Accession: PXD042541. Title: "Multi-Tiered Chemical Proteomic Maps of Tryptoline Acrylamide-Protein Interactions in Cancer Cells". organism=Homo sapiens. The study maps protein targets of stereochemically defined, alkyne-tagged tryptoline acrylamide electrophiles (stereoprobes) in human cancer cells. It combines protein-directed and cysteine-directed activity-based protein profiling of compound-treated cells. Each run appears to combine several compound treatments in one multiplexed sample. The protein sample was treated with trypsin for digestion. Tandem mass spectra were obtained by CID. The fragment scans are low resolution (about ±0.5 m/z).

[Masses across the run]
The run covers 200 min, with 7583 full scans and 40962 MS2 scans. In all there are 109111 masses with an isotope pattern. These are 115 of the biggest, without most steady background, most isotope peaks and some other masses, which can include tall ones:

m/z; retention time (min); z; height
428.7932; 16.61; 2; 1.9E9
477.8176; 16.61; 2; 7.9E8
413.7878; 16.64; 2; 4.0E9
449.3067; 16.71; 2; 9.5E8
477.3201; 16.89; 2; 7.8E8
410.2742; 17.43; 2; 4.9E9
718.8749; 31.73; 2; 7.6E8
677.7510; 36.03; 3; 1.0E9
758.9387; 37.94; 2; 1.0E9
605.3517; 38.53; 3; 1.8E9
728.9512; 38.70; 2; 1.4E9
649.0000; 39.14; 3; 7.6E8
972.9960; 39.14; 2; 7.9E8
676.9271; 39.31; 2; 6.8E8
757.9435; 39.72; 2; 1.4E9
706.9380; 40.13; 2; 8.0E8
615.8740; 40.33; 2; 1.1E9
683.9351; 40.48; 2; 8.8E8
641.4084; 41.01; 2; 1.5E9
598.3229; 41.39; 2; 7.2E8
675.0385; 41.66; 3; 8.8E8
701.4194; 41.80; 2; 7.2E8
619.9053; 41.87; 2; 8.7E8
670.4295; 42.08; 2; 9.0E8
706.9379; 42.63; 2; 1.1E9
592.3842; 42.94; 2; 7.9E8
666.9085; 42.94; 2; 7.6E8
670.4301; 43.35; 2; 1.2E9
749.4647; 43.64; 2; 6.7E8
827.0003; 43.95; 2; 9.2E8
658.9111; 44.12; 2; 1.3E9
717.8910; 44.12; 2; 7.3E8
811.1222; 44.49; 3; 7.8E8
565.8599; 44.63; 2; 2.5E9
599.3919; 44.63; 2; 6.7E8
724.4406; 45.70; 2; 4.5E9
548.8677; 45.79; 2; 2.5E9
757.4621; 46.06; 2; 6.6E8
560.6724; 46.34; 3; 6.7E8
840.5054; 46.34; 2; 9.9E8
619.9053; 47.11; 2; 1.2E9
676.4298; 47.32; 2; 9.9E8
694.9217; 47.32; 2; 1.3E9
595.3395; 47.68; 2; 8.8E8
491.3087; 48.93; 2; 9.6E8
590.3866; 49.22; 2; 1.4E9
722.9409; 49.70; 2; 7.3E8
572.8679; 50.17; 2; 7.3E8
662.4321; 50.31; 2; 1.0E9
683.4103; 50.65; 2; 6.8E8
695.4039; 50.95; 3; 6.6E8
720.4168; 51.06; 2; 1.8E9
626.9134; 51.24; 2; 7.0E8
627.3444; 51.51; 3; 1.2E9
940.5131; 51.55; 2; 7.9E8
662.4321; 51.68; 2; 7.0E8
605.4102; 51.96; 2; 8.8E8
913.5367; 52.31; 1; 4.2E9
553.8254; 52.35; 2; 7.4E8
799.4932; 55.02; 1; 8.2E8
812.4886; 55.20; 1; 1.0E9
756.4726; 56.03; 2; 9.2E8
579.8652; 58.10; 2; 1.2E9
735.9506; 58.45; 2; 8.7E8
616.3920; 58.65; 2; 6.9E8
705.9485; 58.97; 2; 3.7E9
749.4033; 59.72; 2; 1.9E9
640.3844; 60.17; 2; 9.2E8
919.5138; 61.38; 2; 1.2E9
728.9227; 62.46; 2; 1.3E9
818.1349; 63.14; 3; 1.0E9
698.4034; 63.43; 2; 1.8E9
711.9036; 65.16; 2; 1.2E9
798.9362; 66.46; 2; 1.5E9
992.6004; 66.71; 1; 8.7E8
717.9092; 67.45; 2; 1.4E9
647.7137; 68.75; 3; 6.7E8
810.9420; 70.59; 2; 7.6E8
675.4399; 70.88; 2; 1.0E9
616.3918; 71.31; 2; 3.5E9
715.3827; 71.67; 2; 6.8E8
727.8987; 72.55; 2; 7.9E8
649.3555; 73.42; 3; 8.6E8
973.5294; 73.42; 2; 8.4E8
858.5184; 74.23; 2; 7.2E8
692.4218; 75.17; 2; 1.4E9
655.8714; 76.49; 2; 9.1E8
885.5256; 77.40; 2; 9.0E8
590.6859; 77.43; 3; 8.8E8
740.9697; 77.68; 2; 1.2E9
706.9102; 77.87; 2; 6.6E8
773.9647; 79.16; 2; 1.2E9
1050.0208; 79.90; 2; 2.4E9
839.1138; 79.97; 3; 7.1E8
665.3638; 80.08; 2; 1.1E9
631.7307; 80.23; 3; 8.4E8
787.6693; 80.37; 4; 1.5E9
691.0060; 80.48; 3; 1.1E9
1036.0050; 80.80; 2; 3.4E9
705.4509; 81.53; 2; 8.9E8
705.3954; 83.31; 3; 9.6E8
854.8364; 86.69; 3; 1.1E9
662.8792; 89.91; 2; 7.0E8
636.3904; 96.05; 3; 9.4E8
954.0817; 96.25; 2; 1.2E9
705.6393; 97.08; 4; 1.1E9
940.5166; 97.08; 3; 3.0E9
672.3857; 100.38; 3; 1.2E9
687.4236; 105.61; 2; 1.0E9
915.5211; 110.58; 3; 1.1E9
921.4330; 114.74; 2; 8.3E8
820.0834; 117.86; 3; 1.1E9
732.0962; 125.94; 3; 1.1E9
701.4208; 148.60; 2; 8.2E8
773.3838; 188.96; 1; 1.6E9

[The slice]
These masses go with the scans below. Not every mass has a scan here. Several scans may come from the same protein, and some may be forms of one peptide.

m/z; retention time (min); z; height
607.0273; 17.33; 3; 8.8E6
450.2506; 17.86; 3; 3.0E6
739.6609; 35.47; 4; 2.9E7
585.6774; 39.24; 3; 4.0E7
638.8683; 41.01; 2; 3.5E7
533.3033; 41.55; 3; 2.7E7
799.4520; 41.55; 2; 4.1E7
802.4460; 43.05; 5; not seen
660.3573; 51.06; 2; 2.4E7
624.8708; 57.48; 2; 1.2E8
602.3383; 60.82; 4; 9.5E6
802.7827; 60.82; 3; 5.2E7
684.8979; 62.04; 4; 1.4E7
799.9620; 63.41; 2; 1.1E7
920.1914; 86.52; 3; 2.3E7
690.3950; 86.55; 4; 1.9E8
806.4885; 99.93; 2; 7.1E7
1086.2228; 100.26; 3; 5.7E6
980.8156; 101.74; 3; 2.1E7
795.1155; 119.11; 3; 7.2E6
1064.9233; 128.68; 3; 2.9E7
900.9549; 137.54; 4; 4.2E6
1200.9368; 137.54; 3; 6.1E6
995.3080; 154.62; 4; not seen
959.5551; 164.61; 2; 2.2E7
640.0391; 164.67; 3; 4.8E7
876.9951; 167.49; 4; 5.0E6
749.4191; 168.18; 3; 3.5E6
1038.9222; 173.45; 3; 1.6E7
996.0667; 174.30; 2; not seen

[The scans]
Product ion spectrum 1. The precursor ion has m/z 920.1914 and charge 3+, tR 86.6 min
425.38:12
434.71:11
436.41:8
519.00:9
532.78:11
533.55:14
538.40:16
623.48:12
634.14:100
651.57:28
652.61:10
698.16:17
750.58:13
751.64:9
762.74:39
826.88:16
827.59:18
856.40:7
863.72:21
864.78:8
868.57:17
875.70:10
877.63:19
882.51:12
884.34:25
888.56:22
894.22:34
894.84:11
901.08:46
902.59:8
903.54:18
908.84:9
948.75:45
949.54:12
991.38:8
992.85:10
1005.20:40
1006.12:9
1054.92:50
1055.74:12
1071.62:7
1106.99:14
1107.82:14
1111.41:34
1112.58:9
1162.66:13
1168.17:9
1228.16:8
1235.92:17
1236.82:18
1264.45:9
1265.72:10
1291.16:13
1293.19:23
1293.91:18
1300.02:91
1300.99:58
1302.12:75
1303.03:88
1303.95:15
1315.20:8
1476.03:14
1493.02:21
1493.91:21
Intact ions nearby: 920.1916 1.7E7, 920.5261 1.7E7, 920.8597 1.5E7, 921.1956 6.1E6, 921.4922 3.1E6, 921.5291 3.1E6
Fragment matches:
| m/z | ion |
|---|---|
| 425.38 | y3 |
| 538.40 | y4 |
| 651.57 | y5 |
| 750.58 | y6 |
| 863.72 | y7 |
| 992.85 | y8 |
| 1106.99 | y9 |
| 1235.92 | y10 |
| 1493.02 | y12 |
| 436.41 | b1 |
| 868.57 | b2 |
| 634.14 | b6 2+ |
| 698.16 | b7 2+ |
| 762.74 | b8 2+ |
| 884.34 | b10 2+ |
| 948.75 | b11 2+ |
| 1005.20 | b12 2+ |
| 1054.92 | b13 2+ |
| 1111.41 | b14 2+ |
| 1293.19 | b17 2+ |
| 856.40 | b17-H2O 3+ |
| 652.61 | y5 isotope |
| 864.78 | y7 isotope |
| 1493.91 | y12 isotope |
Sequence: (tmtpro)-MK(tmtpro)PVSDQEENELVILHLR, probability 0.99

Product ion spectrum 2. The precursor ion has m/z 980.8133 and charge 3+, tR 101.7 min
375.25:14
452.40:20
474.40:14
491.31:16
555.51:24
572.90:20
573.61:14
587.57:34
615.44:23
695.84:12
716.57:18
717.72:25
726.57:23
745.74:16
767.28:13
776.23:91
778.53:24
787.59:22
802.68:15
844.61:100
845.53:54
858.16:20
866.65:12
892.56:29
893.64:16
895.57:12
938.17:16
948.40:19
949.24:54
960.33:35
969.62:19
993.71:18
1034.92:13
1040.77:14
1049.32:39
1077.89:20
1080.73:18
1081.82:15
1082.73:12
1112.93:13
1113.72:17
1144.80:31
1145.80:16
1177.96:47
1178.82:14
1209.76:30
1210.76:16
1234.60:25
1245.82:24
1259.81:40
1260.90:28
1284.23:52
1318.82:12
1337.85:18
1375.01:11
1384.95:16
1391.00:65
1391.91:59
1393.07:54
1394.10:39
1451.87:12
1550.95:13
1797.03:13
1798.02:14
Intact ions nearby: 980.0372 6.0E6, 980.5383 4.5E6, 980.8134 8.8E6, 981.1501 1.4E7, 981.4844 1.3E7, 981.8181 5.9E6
Fragment matches:
| m/z | ion |
|---|---|
| 375.25 | y3 |
| 474.40 | y4 |
| 587.57 | y5 |
| 716.57 | y6 |
| 787.59 | y7 |
| 844.61 | y8 |
| 1144.80 | y10 |
| 1259.81 | y11 |
| 1391.00 | y12 |
| 695.84 | y12 2+ |
| 745.74 | y13 2+ |
| 802.68 | y14 2+ |
| 866.65 | y15 2+ |
| 452.40 | b1 |
| 615.44 | b2 |
| 778.53 | b3 |
| 892.56 | b4 |
| 993.71 | b5 |
| 1080.73 | b6 |
| 1209.76 | b7 |
| 1337.85 | b8 |
| 1451.87 | b9 |
| 726.57 | b9 2+ |
| 1550.95 | b10 |
| 1797.03 | b12 |
| 1049.32 | b14 2+ |
| 1077.89 | b15 2+ |
| 1177.96 | b17 2+ |
| 1375.01 | b21-H2O 2+ |
| 776.23 | y20 3+ or b10 2+ |
| 845.53 | y8 isotope |
| 893.64 | b4 isotope |
| 1081.82 | b6 isotope |
| 1145.80 | y10 isotope |
| 1210.76 | b7 isotope |
| 1260.90 | y11 isotope |
| 1391.91 | y12 isotope |
| 1798.02 | b12 isotope |
Sequence: (tmtpro)-FYYNTSEQNVMDYHGAEIVSLR, probability 0.99

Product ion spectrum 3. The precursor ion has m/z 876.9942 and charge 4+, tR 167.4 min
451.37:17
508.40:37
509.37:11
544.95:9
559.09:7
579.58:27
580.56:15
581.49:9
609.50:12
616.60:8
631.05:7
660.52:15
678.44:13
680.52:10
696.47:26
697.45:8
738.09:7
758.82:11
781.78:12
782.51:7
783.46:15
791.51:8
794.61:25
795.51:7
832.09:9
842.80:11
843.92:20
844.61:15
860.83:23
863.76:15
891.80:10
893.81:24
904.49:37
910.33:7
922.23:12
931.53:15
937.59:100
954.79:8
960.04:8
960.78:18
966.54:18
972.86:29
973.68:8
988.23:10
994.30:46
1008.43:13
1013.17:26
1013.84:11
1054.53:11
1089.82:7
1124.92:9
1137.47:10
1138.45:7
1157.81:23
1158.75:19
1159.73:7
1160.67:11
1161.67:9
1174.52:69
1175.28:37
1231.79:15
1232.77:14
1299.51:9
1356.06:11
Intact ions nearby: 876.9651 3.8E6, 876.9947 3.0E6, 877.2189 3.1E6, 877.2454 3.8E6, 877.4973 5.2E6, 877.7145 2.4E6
Fragment matches:
| m/z | ion |
|---|---|
| 451.37 | y1 |
| 508.40 | y2 |
| 609.50 | y3 |
| 696.47 | y4 |
| 781.78 | y12 2+ |
| 832.09 | y13 2+ |
| 860.83 | y14 2+ |
| 910.33 | y15 2+ |
| 960.04 | y16 2+ |
| 960.78 | b6 |
| 1089.82 | b7 |
| 631.05 | b9 2+ |
| 738.09 | b11 2+ |
| 893.81 | b14 2+ |
| 922.23 | b15 2+ |
| 972.86 | b16 2+ |
| 1299.51 | b22 2+ |
| 1356.06 | b23 2+ |
| 678.44 | y4-H2O |
| 509.37 | y2 isotope |
| 697.45 | y4 isotope |
Sequence: (tmtpro)-DQLSVLENGVDIVVGTPGRLDDLVSTGK(tmtpro), probability 0.99

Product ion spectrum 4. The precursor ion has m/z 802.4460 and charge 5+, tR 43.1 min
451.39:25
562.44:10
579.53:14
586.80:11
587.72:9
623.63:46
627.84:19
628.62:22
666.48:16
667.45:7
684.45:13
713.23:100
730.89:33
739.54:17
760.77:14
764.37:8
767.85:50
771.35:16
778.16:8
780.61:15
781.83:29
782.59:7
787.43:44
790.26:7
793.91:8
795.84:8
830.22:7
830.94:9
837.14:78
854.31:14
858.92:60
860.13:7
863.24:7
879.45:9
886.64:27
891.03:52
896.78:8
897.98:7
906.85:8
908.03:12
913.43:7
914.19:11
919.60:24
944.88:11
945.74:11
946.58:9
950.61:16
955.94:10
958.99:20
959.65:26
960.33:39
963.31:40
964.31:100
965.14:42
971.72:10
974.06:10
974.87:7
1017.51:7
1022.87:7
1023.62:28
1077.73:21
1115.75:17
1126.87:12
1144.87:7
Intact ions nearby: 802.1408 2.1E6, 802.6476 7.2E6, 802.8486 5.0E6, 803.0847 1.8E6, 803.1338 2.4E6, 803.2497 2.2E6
Fragment matches:
| m/z | ion |
|---|---|
| 451.39 | y1 |
| 579.53 | y2 |
| 666.48 | y3 |
| 780.61 | y4 |
| 1077.73 | y13 2+ |
| 627.84 | b6 2+ |
| 879.45 | b8 2+ |
| 971.72 | b10 2+ |
| 562.44 | y2-NH3 |
| 667.45 | y3 isotope |
Sequence: (tmtpro)-AAMK(tmtpro)EDAK(tmtpro)PSK(tmtpro)DNEDAFYNSQK(tmtpro), probability 0.90

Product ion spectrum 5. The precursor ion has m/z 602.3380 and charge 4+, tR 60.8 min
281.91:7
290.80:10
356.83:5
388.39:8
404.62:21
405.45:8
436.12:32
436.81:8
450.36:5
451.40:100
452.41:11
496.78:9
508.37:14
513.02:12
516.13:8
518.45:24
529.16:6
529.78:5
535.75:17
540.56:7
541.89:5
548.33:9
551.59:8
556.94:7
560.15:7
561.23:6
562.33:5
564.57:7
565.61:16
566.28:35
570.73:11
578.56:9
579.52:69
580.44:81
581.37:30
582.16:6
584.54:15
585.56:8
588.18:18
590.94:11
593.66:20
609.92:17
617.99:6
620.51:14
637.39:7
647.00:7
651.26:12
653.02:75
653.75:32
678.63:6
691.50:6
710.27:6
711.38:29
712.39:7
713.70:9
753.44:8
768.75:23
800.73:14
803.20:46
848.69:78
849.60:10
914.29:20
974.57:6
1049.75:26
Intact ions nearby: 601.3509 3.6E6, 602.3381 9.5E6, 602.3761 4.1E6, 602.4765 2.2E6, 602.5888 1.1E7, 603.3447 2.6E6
Fragment matches:
| m/z | ion |
|---|---|
| 451.40 | y1 |
| 580.44 | y2 |
| 290.80 | y2 2+ |
| 711.38 | y3 |
| 551.59 | y6 2+ |
| 496.78 | b4 2+ |
| 540.56 | b5 2+ |
| 653.75 | b7 2+ |
| 768.75 | b9 2+ |
| 848.69 | b10 2+ |
| 914.29 | b11 2+ |
| 588.18 | b6-H2O 2+ |
| 452.41 | y1 isotope |
| 581.37 | y2 isotope |
| 712.39 | y3 isotope |
Sequence: (tmtpro)-K(tmtpro)APSSLIDDC(cam)MEK(tmtpro), probability 0.99

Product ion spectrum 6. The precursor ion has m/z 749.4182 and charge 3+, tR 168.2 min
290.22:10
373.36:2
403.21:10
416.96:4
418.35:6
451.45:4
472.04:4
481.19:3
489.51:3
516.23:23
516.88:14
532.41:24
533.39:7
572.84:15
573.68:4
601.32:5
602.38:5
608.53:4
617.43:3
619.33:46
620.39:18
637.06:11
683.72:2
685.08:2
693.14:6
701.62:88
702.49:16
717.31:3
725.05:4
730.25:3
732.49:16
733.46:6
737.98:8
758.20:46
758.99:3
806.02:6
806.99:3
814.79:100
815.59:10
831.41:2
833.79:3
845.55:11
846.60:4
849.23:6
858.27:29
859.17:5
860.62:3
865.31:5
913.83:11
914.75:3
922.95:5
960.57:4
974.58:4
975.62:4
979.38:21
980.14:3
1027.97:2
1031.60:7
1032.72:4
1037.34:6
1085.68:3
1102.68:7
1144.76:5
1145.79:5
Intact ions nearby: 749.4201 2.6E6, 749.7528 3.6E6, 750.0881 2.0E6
Fragment matches:
| m/z | ion |
|---|---|
| 290.22 | y2 |
| 403.21 | y3 |
| 532.41 | y4 |
| 619.33 | y5 |
| 732.49 | y6 |
| 845.55 | y7 |
| 974.58 | y8 |
| 1102.68 | y9 |
| 608.53 | y10 2+ |
| 418.35 | b1 |
| 489.51 | b2 |
| 617.43 | b3 |
| 960.57 | b6 |
| 1031.60 | b7 |
| 1144.76 | b8 |
| 572.84 | b8 2+ |
| 637.06 | b9 2+ |
| 701.62 | b10 2+ |
| 758.20 | b11 2+ |
| 814.79 | b12 2+ |
| 858.27 | b13 2+ |
| 979.38 | b15 2+ |
| 601.32 | y5-H2O |
| 913.83 | b14-H2O 2+ |
| 533.39 | y4 isotope |
| 620.39 | y5 isotope |
| 733.46 | y6 isotope |
| 846.60 | y7 isotope |
| 1032.72 | b7 isotope |
| 1145.79 | b8 isotope |
Sequence: (tmtpro)-LAQQSQALQELISELDR, probability 0.99

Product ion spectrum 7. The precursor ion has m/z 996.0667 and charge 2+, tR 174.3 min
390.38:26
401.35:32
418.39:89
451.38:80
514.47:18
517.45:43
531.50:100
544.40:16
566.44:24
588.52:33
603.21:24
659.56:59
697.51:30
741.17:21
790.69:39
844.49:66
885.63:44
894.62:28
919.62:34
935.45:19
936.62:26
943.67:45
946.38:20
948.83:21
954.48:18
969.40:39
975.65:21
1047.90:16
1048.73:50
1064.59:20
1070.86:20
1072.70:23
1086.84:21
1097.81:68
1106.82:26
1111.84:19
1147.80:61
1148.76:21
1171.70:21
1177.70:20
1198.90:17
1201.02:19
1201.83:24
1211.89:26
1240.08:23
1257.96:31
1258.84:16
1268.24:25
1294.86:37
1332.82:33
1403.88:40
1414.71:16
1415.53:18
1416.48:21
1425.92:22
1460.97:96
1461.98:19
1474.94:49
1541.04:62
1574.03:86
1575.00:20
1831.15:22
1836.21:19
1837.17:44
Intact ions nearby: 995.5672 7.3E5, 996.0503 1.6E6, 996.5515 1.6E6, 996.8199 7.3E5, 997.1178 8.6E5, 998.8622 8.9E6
Fragment matches:
| m/z | ion |
|---|---|
| 401.35 | y3 |
| 514.47 | y4 |
| 894.62 | y7 |
| 1106.82 | y9 |
| 1177.70 | y10 |
| 1460.97 | y13 |
| 1574.03 | y14 |
| 418.39 | b1 |
| 531.50 | b2 |
| 885.63 | b6 |
| 1097.81 | b8 |
| 1211.89 | b9 |
| 975.65 | y8-H2O |
| 390.38 | a1 |
| 1461.98 | y13 isotope |
| 1575.00 | y14 isotope |
Sequence: (tmtpro)-LLPADALVNC(triox)DLLLR, probability 0.85

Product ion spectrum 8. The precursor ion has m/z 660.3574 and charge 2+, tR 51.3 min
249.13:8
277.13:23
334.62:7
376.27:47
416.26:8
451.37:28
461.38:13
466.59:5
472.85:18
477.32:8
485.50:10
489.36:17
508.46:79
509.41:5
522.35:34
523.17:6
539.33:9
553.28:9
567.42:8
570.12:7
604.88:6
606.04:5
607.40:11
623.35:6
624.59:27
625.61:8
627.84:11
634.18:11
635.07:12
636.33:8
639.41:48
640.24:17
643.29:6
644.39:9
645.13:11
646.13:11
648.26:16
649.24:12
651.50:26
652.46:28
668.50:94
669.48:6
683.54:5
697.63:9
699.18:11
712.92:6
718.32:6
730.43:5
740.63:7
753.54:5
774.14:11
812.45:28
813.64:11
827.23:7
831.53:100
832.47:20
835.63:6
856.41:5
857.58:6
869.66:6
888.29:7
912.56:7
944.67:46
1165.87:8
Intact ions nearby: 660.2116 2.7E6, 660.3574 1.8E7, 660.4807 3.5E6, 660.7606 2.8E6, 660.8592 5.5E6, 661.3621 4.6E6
Fragment matches:
| m/z | ion |
|---|---|
| 451.37 | y1 |
| 508.46 | y2 |
| 668.50 | y3 |
| 831.53 | y4 |
| 416.26 | y4 2+ |
| 944.67 | y5 |
| 472.85 | y5 2+ |
| 522.35 | y6 2+ |
| 277.13 | b2 |
| 376.27 | b3 |
| 489.36 | b4 |
| 652.46 | b5 |
| 812.45 | b6 |
| 249.13 | a2 |
| 461.38 | a4 |
| 651.50 | parent-H2O 2+ |
| 509.41 | y2 isotope |
| 669.48 | y3 isotope |
| 813.64 | b6 isotope |
| 832.47 | y4 isotope |
Sequence: FEVLYC(cam)GK(tmtpro), probability 0.99

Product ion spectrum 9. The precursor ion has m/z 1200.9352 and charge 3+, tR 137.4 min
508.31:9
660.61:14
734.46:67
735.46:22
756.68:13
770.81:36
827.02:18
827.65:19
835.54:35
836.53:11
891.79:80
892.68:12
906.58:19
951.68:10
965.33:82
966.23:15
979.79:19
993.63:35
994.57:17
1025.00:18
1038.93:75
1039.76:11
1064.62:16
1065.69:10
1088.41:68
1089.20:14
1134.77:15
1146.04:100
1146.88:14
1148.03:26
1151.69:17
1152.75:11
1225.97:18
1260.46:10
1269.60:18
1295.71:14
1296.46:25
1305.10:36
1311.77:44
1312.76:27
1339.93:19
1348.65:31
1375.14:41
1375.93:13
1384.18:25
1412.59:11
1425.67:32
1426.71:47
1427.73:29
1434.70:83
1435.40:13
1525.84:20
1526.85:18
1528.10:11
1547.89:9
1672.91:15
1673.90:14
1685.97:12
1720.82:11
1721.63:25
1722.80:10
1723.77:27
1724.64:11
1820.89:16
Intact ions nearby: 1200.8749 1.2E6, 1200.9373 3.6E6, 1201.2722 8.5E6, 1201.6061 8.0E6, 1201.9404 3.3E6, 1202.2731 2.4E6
Fragment matches:
| m/z | ion |
|---|---|
| 508.31 | y4 |
| 734.46 | y6 |
| 835.54 | y7 |
| 906.58 | y8 |
| 993.63 | y9 |
| 1064.62 | y10 |
| 1151.69 | y11 |
| 1426.71 | y13 |
| 1525.84 | y14 |
| 1672.91 | y15 |
| 1528.10 | y24 2+ |
| 979.79 | b3 |
| 660.61 | b6 2+ |
| 770.81 | b8 2+ |
| 827.02 | b9 2+ |
| 891.79 | b10 2+ |
| 965.33 | b11 2+ |
| 1038.93 | b12 2+ |
| 1088.41 | b13 2+ |
| 1146.04 | b14 2+ |
| 1225.97 | b15 2+ |
| 1269.60 | b16 2+ |
| 1305.10 | b17 2+ |
| 1348.65 | b18 2+ |
| 1384.18 | b19 2+ |
| 1434.70 | b20 2+ |
| 1260.46 | b16-H2O 2+ |
| 1311.77 | y12 or y23 2+ |
| 735.46 | y6 isotope |
| 836.53 | y7 isotope |
| 994.57 | y9 isotope |
| 1065.69 | y10 isotope |
| 1152.75 | y11 isotope |
| 1427.73 | y13 isotope |
| 1526.85 | y14 isotope |
| 1673.90 | y15 isotope |
Sequence: (tmtpro)-LEK(tmtpro)PNEGYLEFFVDC(cam)SASATPEFEGR, probability 0.99

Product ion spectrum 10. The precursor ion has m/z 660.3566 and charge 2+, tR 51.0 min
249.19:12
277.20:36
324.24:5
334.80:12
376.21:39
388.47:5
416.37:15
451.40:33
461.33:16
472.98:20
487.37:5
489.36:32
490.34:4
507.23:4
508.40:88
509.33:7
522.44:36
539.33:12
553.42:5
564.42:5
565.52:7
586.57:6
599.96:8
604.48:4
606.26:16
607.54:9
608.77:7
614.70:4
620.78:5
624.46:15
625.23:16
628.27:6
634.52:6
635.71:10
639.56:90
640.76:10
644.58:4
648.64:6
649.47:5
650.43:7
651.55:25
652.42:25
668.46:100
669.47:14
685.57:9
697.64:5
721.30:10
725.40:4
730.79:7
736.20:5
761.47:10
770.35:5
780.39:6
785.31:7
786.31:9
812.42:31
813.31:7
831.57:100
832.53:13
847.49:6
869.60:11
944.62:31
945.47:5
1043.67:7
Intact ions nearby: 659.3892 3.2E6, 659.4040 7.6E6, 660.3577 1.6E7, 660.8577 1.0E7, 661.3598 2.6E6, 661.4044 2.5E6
Same precursor as scan 8 and at about the same time. Shared peaks include scan 8's y1, y2, y3, y4, y4 2+, y5, y5 2+ and y6 2+.
Fragment matches:
| m/z | ion |
|---|---|
| 451.40 | y1 |
| 508.40 | y2 |
| 668.46 | y3 |
| 831.57 | y4 |
| 416.37 | y4 2+ |
| 944.62 | y5 |
| 472.98 | y5 2+ |
| 1043.67 | y6 |
| 522.44 | y6 2+ |
| 277.20 | b2 |
| 376.21 | b3 |
| 489.36 | b4 |
| 812.42 | b6 |
| 869.60 | b7 |
| 650.43 | y3-H2O |
| 634.52 | b5-H2O |
| 249.19 | a2 |
| 461.33 | a4 |
| 624.46 | a5 |
| 651.55 | parent-H2O 2+ |
| 509.33 | y2 isotope |
| 669.47 | y3 isotope |
| 813.31 | b6 isotope |
| 832.53 | y4 isotope |
| 945.47 | y5 isotope |
Sequence: FEVLYC(cam)GK(tmtpro), probability 0.99

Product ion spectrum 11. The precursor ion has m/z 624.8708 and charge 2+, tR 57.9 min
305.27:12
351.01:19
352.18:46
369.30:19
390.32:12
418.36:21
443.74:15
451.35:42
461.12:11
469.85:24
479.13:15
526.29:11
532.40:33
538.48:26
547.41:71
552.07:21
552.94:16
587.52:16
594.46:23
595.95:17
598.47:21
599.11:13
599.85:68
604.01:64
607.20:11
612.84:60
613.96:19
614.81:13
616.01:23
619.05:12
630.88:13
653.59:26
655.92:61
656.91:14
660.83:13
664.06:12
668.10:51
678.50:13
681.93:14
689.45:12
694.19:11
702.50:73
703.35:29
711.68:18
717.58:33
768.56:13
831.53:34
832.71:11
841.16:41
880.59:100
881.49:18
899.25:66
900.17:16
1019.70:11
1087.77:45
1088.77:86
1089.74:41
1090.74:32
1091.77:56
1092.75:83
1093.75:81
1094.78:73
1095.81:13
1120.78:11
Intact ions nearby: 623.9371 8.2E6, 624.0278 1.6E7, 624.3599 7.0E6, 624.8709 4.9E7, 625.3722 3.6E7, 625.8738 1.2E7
Fragment matches:
| m/z | ion |
|---|---|
| 369.30 | y3 |
| 532.40 | y4 |
| 702.50 | y6 |
| 831.53 | y7 |
| 418.36 | b1 |
| 547.41 | b2 |
| 717.58 | b4 |
| 880.59 | b5 |
| 390.32 | a1 |
| 616.01 | parent-H2O 2+ |
| 703.35 | y6 isotope |
| 832.71 | y7 isotope |
| 881.49 | b5 isotope |
Sequence: (tmtpro)-IEGLYPPR, probability 0.95

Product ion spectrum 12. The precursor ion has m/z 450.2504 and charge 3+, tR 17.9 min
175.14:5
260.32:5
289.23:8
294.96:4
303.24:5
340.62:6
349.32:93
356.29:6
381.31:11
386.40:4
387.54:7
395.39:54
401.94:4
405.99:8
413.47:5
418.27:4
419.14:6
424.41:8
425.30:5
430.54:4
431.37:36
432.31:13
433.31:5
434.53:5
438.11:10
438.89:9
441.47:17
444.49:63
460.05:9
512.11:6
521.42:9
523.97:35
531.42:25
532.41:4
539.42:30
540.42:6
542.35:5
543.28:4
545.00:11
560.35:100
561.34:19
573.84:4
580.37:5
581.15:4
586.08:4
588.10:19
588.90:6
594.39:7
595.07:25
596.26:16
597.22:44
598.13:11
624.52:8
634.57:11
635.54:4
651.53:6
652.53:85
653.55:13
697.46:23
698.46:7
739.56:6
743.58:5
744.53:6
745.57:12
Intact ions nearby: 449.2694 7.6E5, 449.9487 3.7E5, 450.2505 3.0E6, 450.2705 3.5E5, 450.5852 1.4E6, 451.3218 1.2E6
Fragment matches:
| m/z | ion |
|---|---|
| 175.14 | y1 |
| 303.24 | y2 |
| 431.37 | y3 |
| 560.35 | y4 |
| 697.46 | y5 |
| 349.32 | y5 2+ |
| 405.99 | y6 2+ |
| 539.42 | b2 |
| 652.53 | b3 |
| 395.39 | b4 2+ |
| 460.05 | b5 2+ |
| 523.97 | b6 2+ |
| 588.10 | b7 2+ |
| 521.42 | b2-H2O |
| 634.57 | b3-H2O |
| 424.41 | a1 |
| 624.52 | a3 |
| 444.49 | parent-H2O 3+ |
| 432.31 | y3 isotope |
| 540.42 | b2 isotope |
| 561.34 | y4 isotope |
| 635.54 | b3-H2O isotope |
| 653.55 | b3 isotope |
| 698.46 | y5 isotope |
Sequence: (tmtpro)-FSLHEQQR, probability 0.99

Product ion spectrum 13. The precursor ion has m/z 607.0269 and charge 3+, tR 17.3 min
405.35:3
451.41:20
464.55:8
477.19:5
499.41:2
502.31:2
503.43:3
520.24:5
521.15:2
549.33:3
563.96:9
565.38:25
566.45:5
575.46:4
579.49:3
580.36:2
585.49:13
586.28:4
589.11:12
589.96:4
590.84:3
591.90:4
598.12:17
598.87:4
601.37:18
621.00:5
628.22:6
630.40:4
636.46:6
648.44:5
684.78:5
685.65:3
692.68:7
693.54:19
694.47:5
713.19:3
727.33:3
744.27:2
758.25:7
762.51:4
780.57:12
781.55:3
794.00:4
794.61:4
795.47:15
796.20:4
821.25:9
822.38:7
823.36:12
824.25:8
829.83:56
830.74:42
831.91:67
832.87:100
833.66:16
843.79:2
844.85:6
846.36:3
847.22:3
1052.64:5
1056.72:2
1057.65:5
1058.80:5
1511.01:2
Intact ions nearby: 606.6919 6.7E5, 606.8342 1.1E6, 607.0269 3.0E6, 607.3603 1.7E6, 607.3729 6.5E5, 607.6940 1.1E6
Fragment matches:
| m/z | ion |
|---|---|
| 451.41 | y1 |
| 579.49 | y2 |
| 693.54 | y3 |
| 628.22 | y5 2+ |
| 692.68 | y6 2+ |
| 565.38 | b2 |
| 499.41 | b3 2+ |
| 563.96 | b4 2+ |
| 621.00 | b5 2+ |
| 601.37 | parent-H2O 3+ |
| 566.45 | b2 isotope |
| 694.47 | y3 isotope |
Sequence: (tmtpro)-MEK(tmtpro)ENQK(tmtpro), probability 0.90

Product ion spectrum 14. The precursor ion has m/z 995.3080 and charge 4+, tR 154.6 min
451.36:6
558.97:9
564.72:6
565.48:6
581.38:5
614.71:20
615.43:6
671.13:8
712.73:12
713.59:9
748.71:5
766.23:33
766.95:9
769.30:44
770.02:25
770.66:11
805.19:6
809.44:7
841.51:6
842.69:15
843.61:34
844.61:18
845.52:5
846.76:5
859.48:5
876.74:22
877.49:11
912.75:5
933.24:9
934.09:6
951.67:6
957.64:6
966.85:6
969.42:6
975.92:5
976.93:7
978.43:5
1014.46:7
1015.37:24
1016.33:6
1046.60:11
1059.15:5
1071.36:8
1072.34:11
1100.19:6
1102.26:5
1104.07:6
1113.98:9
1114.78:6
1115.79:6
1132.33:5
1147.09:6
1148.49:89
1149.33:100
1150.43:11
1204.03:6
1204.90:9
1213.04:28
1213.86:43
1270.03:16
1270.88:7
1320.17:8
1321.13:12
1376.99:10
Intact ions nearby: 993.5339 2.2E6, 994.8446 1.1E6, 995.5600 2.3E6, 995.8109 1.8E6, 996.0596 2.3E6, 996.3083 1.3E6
Fragment matches:
| m/z | ion |
|---|---|
| 451.36 | y1 |
| 876.74 | y10 2+ |
| 933.24 | y11 2+ |
| 1148.49 | y15 2+ |
| 766.23 | y15 3+ |
| 1213.04 | y16 2+ |
| 843.61 | b5 |
| 842.69 | b13 2+ |
| 1113.98 | b18 2+ |
| 844.61 | b5 isotope |
Sequence: (tmtpro)-SLPLQPGMVITIEPGIYIPEDDK(tmtpro)DAPEK(tmtpro), probability 0.90

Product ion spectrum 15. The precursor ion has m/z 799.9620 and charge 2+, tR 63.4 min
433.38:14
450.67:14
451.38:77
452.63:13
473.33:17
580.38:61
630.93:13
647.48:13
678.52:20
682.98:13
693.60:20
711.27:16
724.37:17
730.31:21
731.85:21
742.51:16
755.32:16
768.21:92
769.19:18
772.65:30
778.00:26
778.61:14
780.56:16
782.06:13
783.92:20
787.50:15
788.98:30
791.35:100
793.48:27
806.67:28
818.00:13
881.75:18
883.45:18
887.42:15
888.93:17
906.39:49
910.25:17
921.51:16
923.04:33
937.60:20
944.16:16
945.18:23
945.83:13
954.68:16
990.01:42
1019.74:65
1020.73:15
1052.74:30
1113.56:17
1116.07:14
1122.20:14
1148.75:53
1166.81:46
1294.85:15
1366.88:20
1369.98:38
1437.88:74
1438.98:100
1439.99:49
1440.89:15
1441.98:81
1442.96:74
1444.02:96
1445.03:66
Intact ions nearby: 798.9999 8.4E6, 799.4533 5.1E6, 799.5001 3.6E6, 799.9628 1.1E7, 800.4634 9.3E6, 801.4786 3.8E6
Fragment matches:
| m/z | ion |
|---|---|
| 451.38 | y1 |
| 580.38 | y2 |
| 693.60 | y3 |
| 806.67 | y4 |
| 1052.74 | y6 |
| 1166.81 | y7 |
| 433.38 | b1 |
| 678.52 | b3 |
| 793.48 | b4 |
| 1019.74 | b6 |
| 1148.75 | b7 |
| 791.35 | parent-H2O 2+ |
| 1020.73 | b6 isotope |
Sequence: (tmtpro)-QNMDLLEK(tmtpro), probability 0.99

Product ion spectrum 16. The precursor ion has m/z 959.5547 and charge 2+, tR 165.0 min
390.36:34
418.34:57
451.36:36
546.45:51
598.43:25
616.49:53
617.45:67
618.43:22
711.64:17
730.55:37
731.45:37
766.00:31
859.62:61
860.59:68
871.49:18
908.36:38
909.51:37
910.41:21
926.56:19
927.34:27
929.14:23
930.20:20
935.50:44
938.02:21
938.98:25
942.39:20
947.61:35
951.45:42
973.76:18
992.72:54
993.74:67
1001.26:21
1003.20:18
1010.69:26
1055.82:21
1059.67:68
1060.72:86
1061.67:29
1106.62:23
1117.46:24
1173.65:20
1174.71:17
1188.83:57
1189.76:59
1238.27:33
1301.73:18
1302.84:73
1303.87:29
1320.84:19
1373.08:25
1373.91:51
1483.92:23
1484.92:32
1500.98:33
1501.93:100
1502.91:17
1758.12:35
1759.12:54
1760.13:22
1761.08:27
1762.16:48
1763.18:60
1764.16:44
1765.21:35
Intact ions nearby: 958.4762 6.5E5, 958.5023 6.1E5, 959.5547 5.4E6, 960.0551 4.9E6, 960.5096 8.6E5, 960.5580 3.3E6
Fragment matches:
| m/z | ion |
|---|---|
| 616.49 | y5 |
| 1059.67 | y9 |
| 1188.83 | y10 |
| 1301.73 | y11 |
| 1500.98 | y13 |
| 418.34 | b1 |
| 546.45 | b2 |
| 617.45 | b3 |
| 730.55 | b4 |
| 859.62 | b5 |
| 1060.72 | b7 |
| 1173.65 | b8 |
| 1302.84 | b9 |
| 598.43 | y5-H2O |
| 1483.92 | y13-NH3 |
| 390.36 | a1 |
| 618.43 | b3 isotope |
| 1061.67 | b7 isotope |
| 1174.71 | b8 isotope |
| 1303.87 | b9 isotope |
Sequence: (tmtpro)-IQALESNLENLLTR, probability 0.99

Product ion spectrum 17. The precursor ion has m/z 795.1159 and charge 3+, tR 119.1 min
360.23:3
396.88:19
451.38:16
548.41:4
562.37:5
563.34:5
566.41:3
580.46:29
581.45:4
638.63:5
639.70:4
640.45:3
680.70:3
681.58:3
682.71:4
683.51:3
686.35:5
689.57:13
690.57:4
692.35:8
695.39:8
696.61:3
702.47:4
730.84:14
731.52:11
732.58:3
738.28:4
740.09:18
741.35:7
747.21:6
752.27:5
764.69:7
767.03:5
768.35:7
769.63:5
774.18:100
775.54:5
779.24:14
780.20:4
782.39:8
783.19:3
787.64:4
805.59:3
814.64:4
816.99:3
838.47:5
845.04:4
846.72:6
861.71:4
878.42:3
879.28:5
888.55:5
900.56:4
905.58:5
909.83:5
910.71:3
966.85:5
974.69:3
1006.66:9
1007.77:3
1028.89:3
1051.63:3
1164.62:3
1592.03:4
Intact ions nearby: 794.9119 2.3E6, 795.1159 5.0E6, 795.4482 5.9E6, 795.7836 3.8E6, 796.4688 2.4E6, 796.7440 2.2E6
Fragment matches:
| m/z | ion |
|---|---|
| 451.38 | y1 |
| 580.46 | y2 |
| 695.39 | y3 |
| 396.88 | y4 2+ |
| 905.58 | y5 |
| 1006.66 | y6 |
| 846.72 | y12 2+ |
| 692.35 | b7 |
| 1051.63 | b10 |
| 1164.62 | b11 |
| 689.57 | b13 2+ |
| 740.09 | b14 2+ |
| 1592.03 | b15 |
| 845.04 | b16 2+ |
| 562.37 | y2-H2O |
| 563.34 | y2-NH3 |
| 888.55 | y5-NH3 |
| 730.84 | b14-H2O 2+ |
| 581.45 | y2 isotope |
| 1007.77 | y6 isotope |
Sequence: GIDIHGVPYVINVTLPDEK(tmtpro), probability 0.99

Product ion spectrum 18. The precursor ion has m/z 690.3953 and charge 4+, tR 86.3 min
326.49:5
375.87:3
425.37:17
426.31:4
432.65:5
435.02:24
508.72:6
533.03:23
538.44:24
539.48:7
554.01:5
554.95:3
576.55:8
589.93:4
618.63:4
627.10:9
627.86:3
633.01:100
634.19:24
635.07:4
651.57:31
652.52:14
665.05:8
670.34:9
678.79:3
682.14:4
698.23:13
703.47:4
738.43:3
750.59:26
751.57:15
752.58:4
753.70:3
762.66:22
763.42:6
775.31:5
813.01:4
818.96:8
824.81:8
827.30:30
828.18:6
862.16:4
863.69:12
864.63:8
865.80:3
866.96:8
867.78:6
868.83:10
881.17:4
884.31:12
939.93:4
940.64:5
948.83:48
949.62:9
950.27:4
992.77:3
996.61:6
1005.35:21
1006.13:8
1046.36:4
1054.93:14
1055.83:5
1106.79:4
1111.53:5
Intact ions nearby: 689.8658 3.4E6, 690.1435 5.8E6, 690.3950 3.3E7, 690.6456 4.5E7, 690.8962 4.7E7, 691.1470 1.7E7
Same neutral mass as scan 1, at another charge and at about the same time. Shared peaks include scan 1's b13 2+, y3, y4, y5, y6, y7, y8 and y9.
Fragment matches:
| m/z | ion |
|---|---|
| 425.37 | y3 |
| 538.44 | y4 |
| 651.57 | y5 |
| 750.59 | y6 |
| 375.87 | y6 2+ |
| 863.69 | y7 |
| 992.77 | y8 |
| 1106.79 | y9 |
| 554.01 | y9 2+ |
| 618.63 | y10 2+ |
| 435.02 | b2 2+ |
| 533.03 | b4 2+ |
| 576.55 | b5 2+ |
| 698.23 | b7 2+ |
| 762.66 | b8 2+ |
| 827.30 | b9 2+ |
| 884.31 | b10 2+ |
| 948.83 | b11 2+ |
| 1005.35 | b12 2+ |
| 1054.93 | b13 2+ |
| 824.81 | b16 3+ |
| 426.31 | y3 isotope |
| 539.48 | y4 isotope |
| 652.52 | y5 isotope |
| 751.57 | y6 isotope |
| 864.63 | y7 isotope |
Sequence: (tmtpro)-MK(tmtpro)PVSDQEENELVILHLR, probability 0.99

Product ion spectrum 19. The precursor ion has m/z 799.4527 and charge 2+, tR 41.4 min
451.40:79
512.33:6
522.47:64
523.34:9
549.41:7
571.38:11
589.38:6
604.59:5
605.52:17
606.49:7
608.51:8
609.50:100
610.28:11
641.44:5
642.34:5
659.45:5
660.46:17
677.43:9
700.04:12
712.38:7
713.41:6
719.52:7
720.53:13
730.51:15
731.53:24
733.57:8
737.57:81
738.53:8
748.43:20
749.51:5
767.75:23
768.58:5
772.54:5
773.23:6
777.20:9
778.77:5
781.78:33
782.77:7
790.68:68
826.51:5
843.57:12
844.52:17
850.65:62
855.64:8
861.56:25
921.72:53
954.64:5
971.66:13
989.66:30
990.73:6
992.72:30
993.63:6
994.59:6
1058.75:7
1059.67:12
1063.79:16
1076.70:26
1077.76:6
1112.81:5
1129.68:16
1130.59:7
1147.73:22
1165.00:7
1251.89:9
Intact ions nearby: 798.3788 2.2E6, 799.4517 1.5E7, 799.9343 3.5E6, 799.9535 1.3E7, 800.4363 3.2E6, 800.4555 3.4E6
Fragment matches:
| m/z | ion |
|---|---|
| 451.40 | y1 |
| 522.47 | y2 |
| 609.50 | y3 |
| 737.57 | y4 |
| 850.65 | y5 |
| 921.72 | y6 |
| 992.72 | y7 |
| 1063.79 | y8 |
| 1251.89 | y10 |
| 700.04 | y11 2+ |
| 677.43 | b7 |
| 748.43 | b8 |
| 861.56 | b9 |
| 989.66 | b10 |
| 1076.70 | b11 |
| 1147.73 | b12 |
| 719.52 | y4-H2O |
| 720.53 | y4-NH3 |
| 589.38 | b6-NH3 |
| 659.45 | b7-H2O |
| 660.46 | b7-NH3 |
| 730.51 | b8-H2O |
| 731.53 | b8-NH3 |
| 843.57 | b9-H2O |
| 844.52 | b9-NH3 |
| 971.66 | b10-H2O |
| 1058.75 | b11-H2O |
| 1059.67 | b11-NH3 |
| 1129.68 | b12-H2O |
| 790.68 | parent-H2O 2+ |
| 523.34 | y2 isotope |
| 738.53 | y4 isotope |
| 749.51 | b8 isotope |
| 990.73 | b10 isotope |
| 993.63 | y7 isotope |
| 1077.76 | b11 isotope |
Sequence: QAFSTAAALQSAK(tmtpro), probability 0.99

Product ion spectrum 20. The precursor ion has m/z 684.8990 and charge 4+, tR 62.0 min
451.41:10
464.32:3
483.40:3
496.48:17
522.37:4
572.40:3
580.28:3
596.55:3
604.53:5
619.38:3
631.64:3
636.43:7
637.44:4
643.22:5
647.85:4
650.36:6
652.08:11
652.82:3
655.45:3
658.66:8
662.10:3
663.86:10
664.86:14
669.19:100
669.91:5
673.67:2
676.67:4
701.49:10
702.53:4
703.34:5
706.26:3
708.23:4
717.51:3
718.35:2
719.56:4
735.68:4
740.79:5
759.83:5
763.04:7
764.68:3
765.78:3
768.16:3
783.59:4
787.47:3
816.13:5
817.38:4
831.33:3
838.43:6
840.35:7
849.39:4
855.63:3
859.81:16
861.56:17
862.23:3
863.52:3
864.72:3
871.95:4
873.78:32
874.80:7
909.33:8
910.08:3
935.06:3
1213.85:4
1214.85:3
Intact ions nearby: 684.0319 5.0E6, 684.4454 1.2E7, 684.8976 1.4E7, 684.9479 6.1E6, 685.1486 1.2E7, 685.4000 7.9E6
Fragment matches:
| m/z | ion |
|---|---|
| 451.41 | y1 |
| 522.37 | y2 |
| 636.43 | y3 |
| 496.48 | y6 2+ |
| 873.78 | b10 2+ |
| 909.33 | b11 2+ |
| 652.08 | b12 3+ |
| 701.49 | b13 3+ |
Sequence: (tmtpro)-DLK(tmtpro)PENVLLDAHM(ox)NAK(tmtpro), probability 0.99

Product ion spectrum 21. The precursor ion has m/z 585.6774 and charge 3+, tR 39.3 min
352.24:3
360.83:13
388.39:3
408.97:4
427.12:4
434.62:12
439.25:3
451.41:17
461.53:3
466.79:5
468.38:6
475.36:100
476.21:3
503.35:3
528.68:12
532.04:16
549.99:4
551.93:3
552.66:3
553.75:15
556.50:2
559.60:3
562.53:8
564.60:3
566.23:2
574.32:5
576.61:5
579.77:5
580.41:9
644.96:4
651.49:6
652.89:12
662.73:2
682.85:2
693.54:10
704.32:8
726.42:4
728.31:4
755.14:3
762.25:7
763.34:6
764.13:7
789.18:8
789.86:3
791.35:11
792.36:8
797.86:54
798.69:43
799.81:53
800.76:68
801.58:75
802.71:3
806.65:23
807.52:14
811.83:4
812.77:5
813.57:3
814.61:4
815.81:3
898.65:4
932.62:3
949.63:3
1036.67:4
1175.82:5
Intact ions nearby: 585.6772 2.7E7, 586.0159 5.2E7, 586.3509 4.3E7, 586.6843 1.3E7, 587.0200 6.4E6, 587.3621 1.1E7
Relative to scan 15, the neutral mass is about 156.10 Da heavier. The peaks in common include that scan's y1, y2, y3 and y4. Moved by the same mass: scan 15's b4 to 949.63 (b5 here), b6 to 1175.82 (b7 here).
Fragment matches:
| m/z | ion |
|---|---|
| 451.41 | y1 |
| 580.41 | y2 |
| 693.54 | y3 |
| 806.65 | y4 |
| 949.63 | b5 |
| 475.36 | b5 2+ |
| 532.04 | b6 2+ |
| 1175.82 | b7 |
| 652.89 | b8 2+ |
| 562.53 | y2-H2O |
| 807.52 | y4 isotope |
Sequence: (tmtpro)-RQNMDLLEK(tmtpro), probability 0.99

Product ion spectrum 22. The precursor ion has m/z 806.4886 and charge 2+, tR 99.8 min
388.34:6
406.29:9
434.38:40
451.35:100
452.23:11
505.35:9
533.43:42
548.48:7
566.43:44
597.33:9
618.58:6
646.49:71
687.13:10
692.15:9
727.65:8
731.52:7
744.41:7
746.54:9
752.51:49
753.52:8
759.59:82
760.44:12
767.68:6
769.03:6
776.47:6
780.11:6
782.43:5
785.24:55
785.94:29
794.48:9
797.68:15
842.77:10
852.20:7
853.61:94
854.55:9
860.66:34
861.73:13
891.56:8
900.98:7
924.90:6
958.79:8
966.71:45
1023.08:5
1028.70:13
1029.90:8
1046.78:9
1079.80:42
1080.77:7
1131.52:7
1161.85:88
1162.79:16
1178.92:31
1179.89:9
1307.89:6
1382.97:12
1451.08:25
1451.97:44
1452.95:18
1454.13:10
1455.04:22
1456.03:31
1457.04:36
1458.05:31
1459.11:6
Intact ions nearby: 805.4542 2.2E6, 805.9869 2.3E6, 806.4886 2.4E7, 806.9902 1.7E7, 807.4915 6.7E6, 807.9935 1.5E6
Fragment matches:
| m/z | ion |
|---|---|
| 451.35 | y1 |
| 566.43 | y2 |
| 752.51 | y3 |
| 853.61 | y4 |
| 966.71 | y5 |
| 1079.80 | y6 |
| 1178.92 | y7 |
| 434.38 | b1 |
| 533.43 | b2 |
| 646.49 | b3 |
| 759.59 | b4 |
| 860.66 | b5 |
| 1046.78 | b6 |
| 1161.85 | b7 |
| 548.48 | y2-H2O |
| 1028.70 | b6-H2O |
| 406.29 | a1 |
| 505.35 | a2 |
| 618.58 | a3 |
| 731.52 | a4 |
| 797.68 | parent-H2O 2+ |
| 452.23 | y1 isotope |
| 753.52 | y3 isotope |
| 760.44 | b4 isotope |
| 854.55 | y4 isotope |
| 861.73 | b5 isotope |
| 1080.77 | y6 isotope |
| 1162.79 | b7 isotope |
| 1179.89 | y7 isotope |
Sequence: (tmtpro)-EVLITWDK(tmtpro), probability 0.99

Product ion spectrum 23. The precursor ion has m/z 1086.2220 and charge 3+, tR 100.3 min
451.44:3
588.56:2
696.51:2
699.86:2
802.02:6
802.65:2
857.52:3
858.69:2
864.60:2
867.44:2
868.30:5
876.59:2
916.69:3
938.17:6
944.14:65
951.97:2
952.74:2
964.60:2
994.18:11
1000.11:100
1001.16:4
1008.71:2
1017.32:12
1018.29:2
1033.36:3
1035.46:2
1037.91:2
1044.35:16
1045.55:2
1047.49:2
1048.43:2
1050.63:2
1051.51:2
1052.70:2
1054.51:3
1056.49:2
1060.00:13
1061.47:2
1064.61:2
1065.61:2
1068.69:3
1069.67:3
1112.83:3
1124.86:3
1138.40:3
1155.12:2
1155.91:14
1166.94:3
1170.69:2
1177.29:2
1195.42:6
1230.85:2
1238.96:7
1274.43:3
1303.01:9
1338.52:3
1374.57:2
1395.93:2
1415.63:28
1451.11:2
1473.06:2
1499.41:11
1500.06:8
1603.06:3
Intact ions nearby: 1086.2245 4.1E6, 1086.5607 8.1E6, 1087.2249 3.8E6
Fragment matches:
| m/z | ion |
|---|---|
| 451.44 | y1 |
| 1124.86 | y6 |
| 1603.06 | y11 |
| 802.02 | y11 2+ |
| 916.69 | y13 2+ |
| 1044.35 | y16 2+ |
| 1138.40 | y18 2+ |
| 1166.94 | y19 2+ |
| 1195.42 | y20 2+ |
| 1238.96 | y21 2+ |
| 1274.43 | y22 2+ |
| 1303.01 | y23 2+ |
| 1338.52 | y24 2+ |
| 1415.63 | y26 2+ |
| 944.14 | y26 3+ |
| 1499.41 | y28 2+ |
| 1000.11 | y28 3+ |
| 876.59 | b20 2+ |
| 1017.32 | b23 2+ |
| 994.18 | y28-H2O 3+ |
| 964.60 | b12-H2O |
| 867.44 | b20-H2O 2+ |
Sequence: C(cam)VPAPGAGASGGTSPSATQPNPAVFIFEHK(tmtpro), probability 0.99

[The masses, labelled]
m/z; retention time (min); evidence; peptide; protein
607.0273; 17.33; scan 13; (tmtpro)-MEK(tmtpro)ENQK(tmtpro); TBC1D4 (or a close relative)
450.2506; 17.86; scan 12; (tmtpro)-FSLHEQQR; TBC1D4
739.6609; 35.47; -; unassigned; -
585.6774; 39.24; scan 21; (tmtpro)-RQNMDLLEK(tmtpro); TBC1D4
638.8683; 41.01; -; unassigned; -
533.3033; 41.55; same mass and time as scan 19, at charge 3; QAFSTAAALQSAK(tmtpro); TBC1D4
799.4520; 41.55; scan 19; QAFSTAAALQSAK(tmtpro); TBC1D4
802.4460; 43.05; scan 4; (tmtpro)-AAMK(tmtpro)EDAK(tmtpro)PSK(tmtpro)DNEDAFYNSQK(tmtpro); TBC1D4
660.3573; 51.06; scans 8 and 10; FEVLYC(cam)GK(tmtpro); TBC1D4
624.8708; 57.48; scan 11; (tmtpro)-IEGLYPPR; TBC1D4
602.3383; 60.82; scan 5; (tmtpro)-K(tmtpro)APSSLIDDC(cam)MEK(tmtpro); TBC1D4
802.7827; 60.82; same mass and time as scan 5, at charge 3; (tmtpro)-K(tmtpro)APSSLIDDC(cam)MEK(tmtpro); TBC1D4
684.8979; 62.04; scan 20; (tmtpro)-DLK(tmtpro)PENVLLDAHM(ox)NAK(tmtpro); PRKAA1 (or a close relative)
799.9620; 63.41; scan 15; (tmtpro)-QNMDLLEK(tmtpro); TBC1D4
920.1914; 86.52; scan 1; (tmtpro)-MK(tmtpro)PVSDQEENELVILHLR; TBC1D4
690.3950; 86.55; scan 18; (tmtpro)-MK(tmtpro)PVSDQEENELVILHLR; TBC1D4
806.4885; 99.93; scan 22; (tmtpro)-EVLITWDK(tmtpro); TBC1D4
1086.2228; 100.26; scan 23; C(cam)VPAPGAGASGGTSPSATQPNPAVFIFEHK(tmtpro); TBC1D4
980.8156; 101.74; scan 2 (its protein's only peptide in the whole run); (tmtpro)-FYYNTSEQNVMDYHGAEIVSLR; C3orf38 (rests on one peptide)
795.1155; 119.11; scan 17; GIDIHGVPYVINVTLPDEK(tmtpro); DDX1
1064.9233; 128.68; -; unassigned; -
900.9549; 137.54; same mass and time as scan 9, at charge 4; (tmtpro)-LEK(tmtpro)PNEGYLEFFVDC(cam)SASATPEFEGR; EXOSC7
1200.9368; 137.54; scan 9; (tmtpro)-LEK(tmtpro)PNEGYLEFFVDC(cam)SASATPEFEGR; EXOSC7
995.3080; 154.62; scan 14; (tmtpro)-SLPLQPGMVITIEPGIYIPEDDK(tmtpro)DAPEK(tmtpro); XPNPEP3
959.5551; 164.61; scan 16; (tmtpro)-IQALESNLENLLTR; TBC1D4
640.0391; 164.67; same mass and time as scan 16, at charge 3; (tmtpro)-IQALESNLENLLTR; TBC1D4
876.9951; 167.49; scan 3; (tmtpro)-DQLSVLENGVDIVVGTPGRLDDLVSTGK(tmtpro); DDX1
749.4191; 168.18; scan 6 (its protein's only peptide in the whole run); (tmtpro)-LAQQSQALQELISELDR; TRIM21 (rests on one peptide)
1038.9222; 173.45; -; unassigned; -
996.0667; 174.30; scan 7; (tmtpro)-LLPADALVNC(triox)DLLLR; TBC1D4

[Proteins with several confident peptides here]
- Scans 1, 4, 5, 7, 8, 10, 11, 12, 13, 15, 16, 18, 19, 21, 22 and 23: 14 peptides of TBC1 domain family member 4 (TBC1D4, O60343). These scans cover residues 93-122, 180-209, 216-236, 435-447, 468-475, 502-519, 856-862, 888-895, 1211-1219, 1227-1240 and 1268-1282 of its 1298 residues. 1 of the peptides could also come from a close relative.
- Scans 3 and 17: 2 peptides of ATP-dependent RNA helicase DDX1 (DDX1, Q92499). These scans cover residues 331-358 and 578-596 of its 740 residues.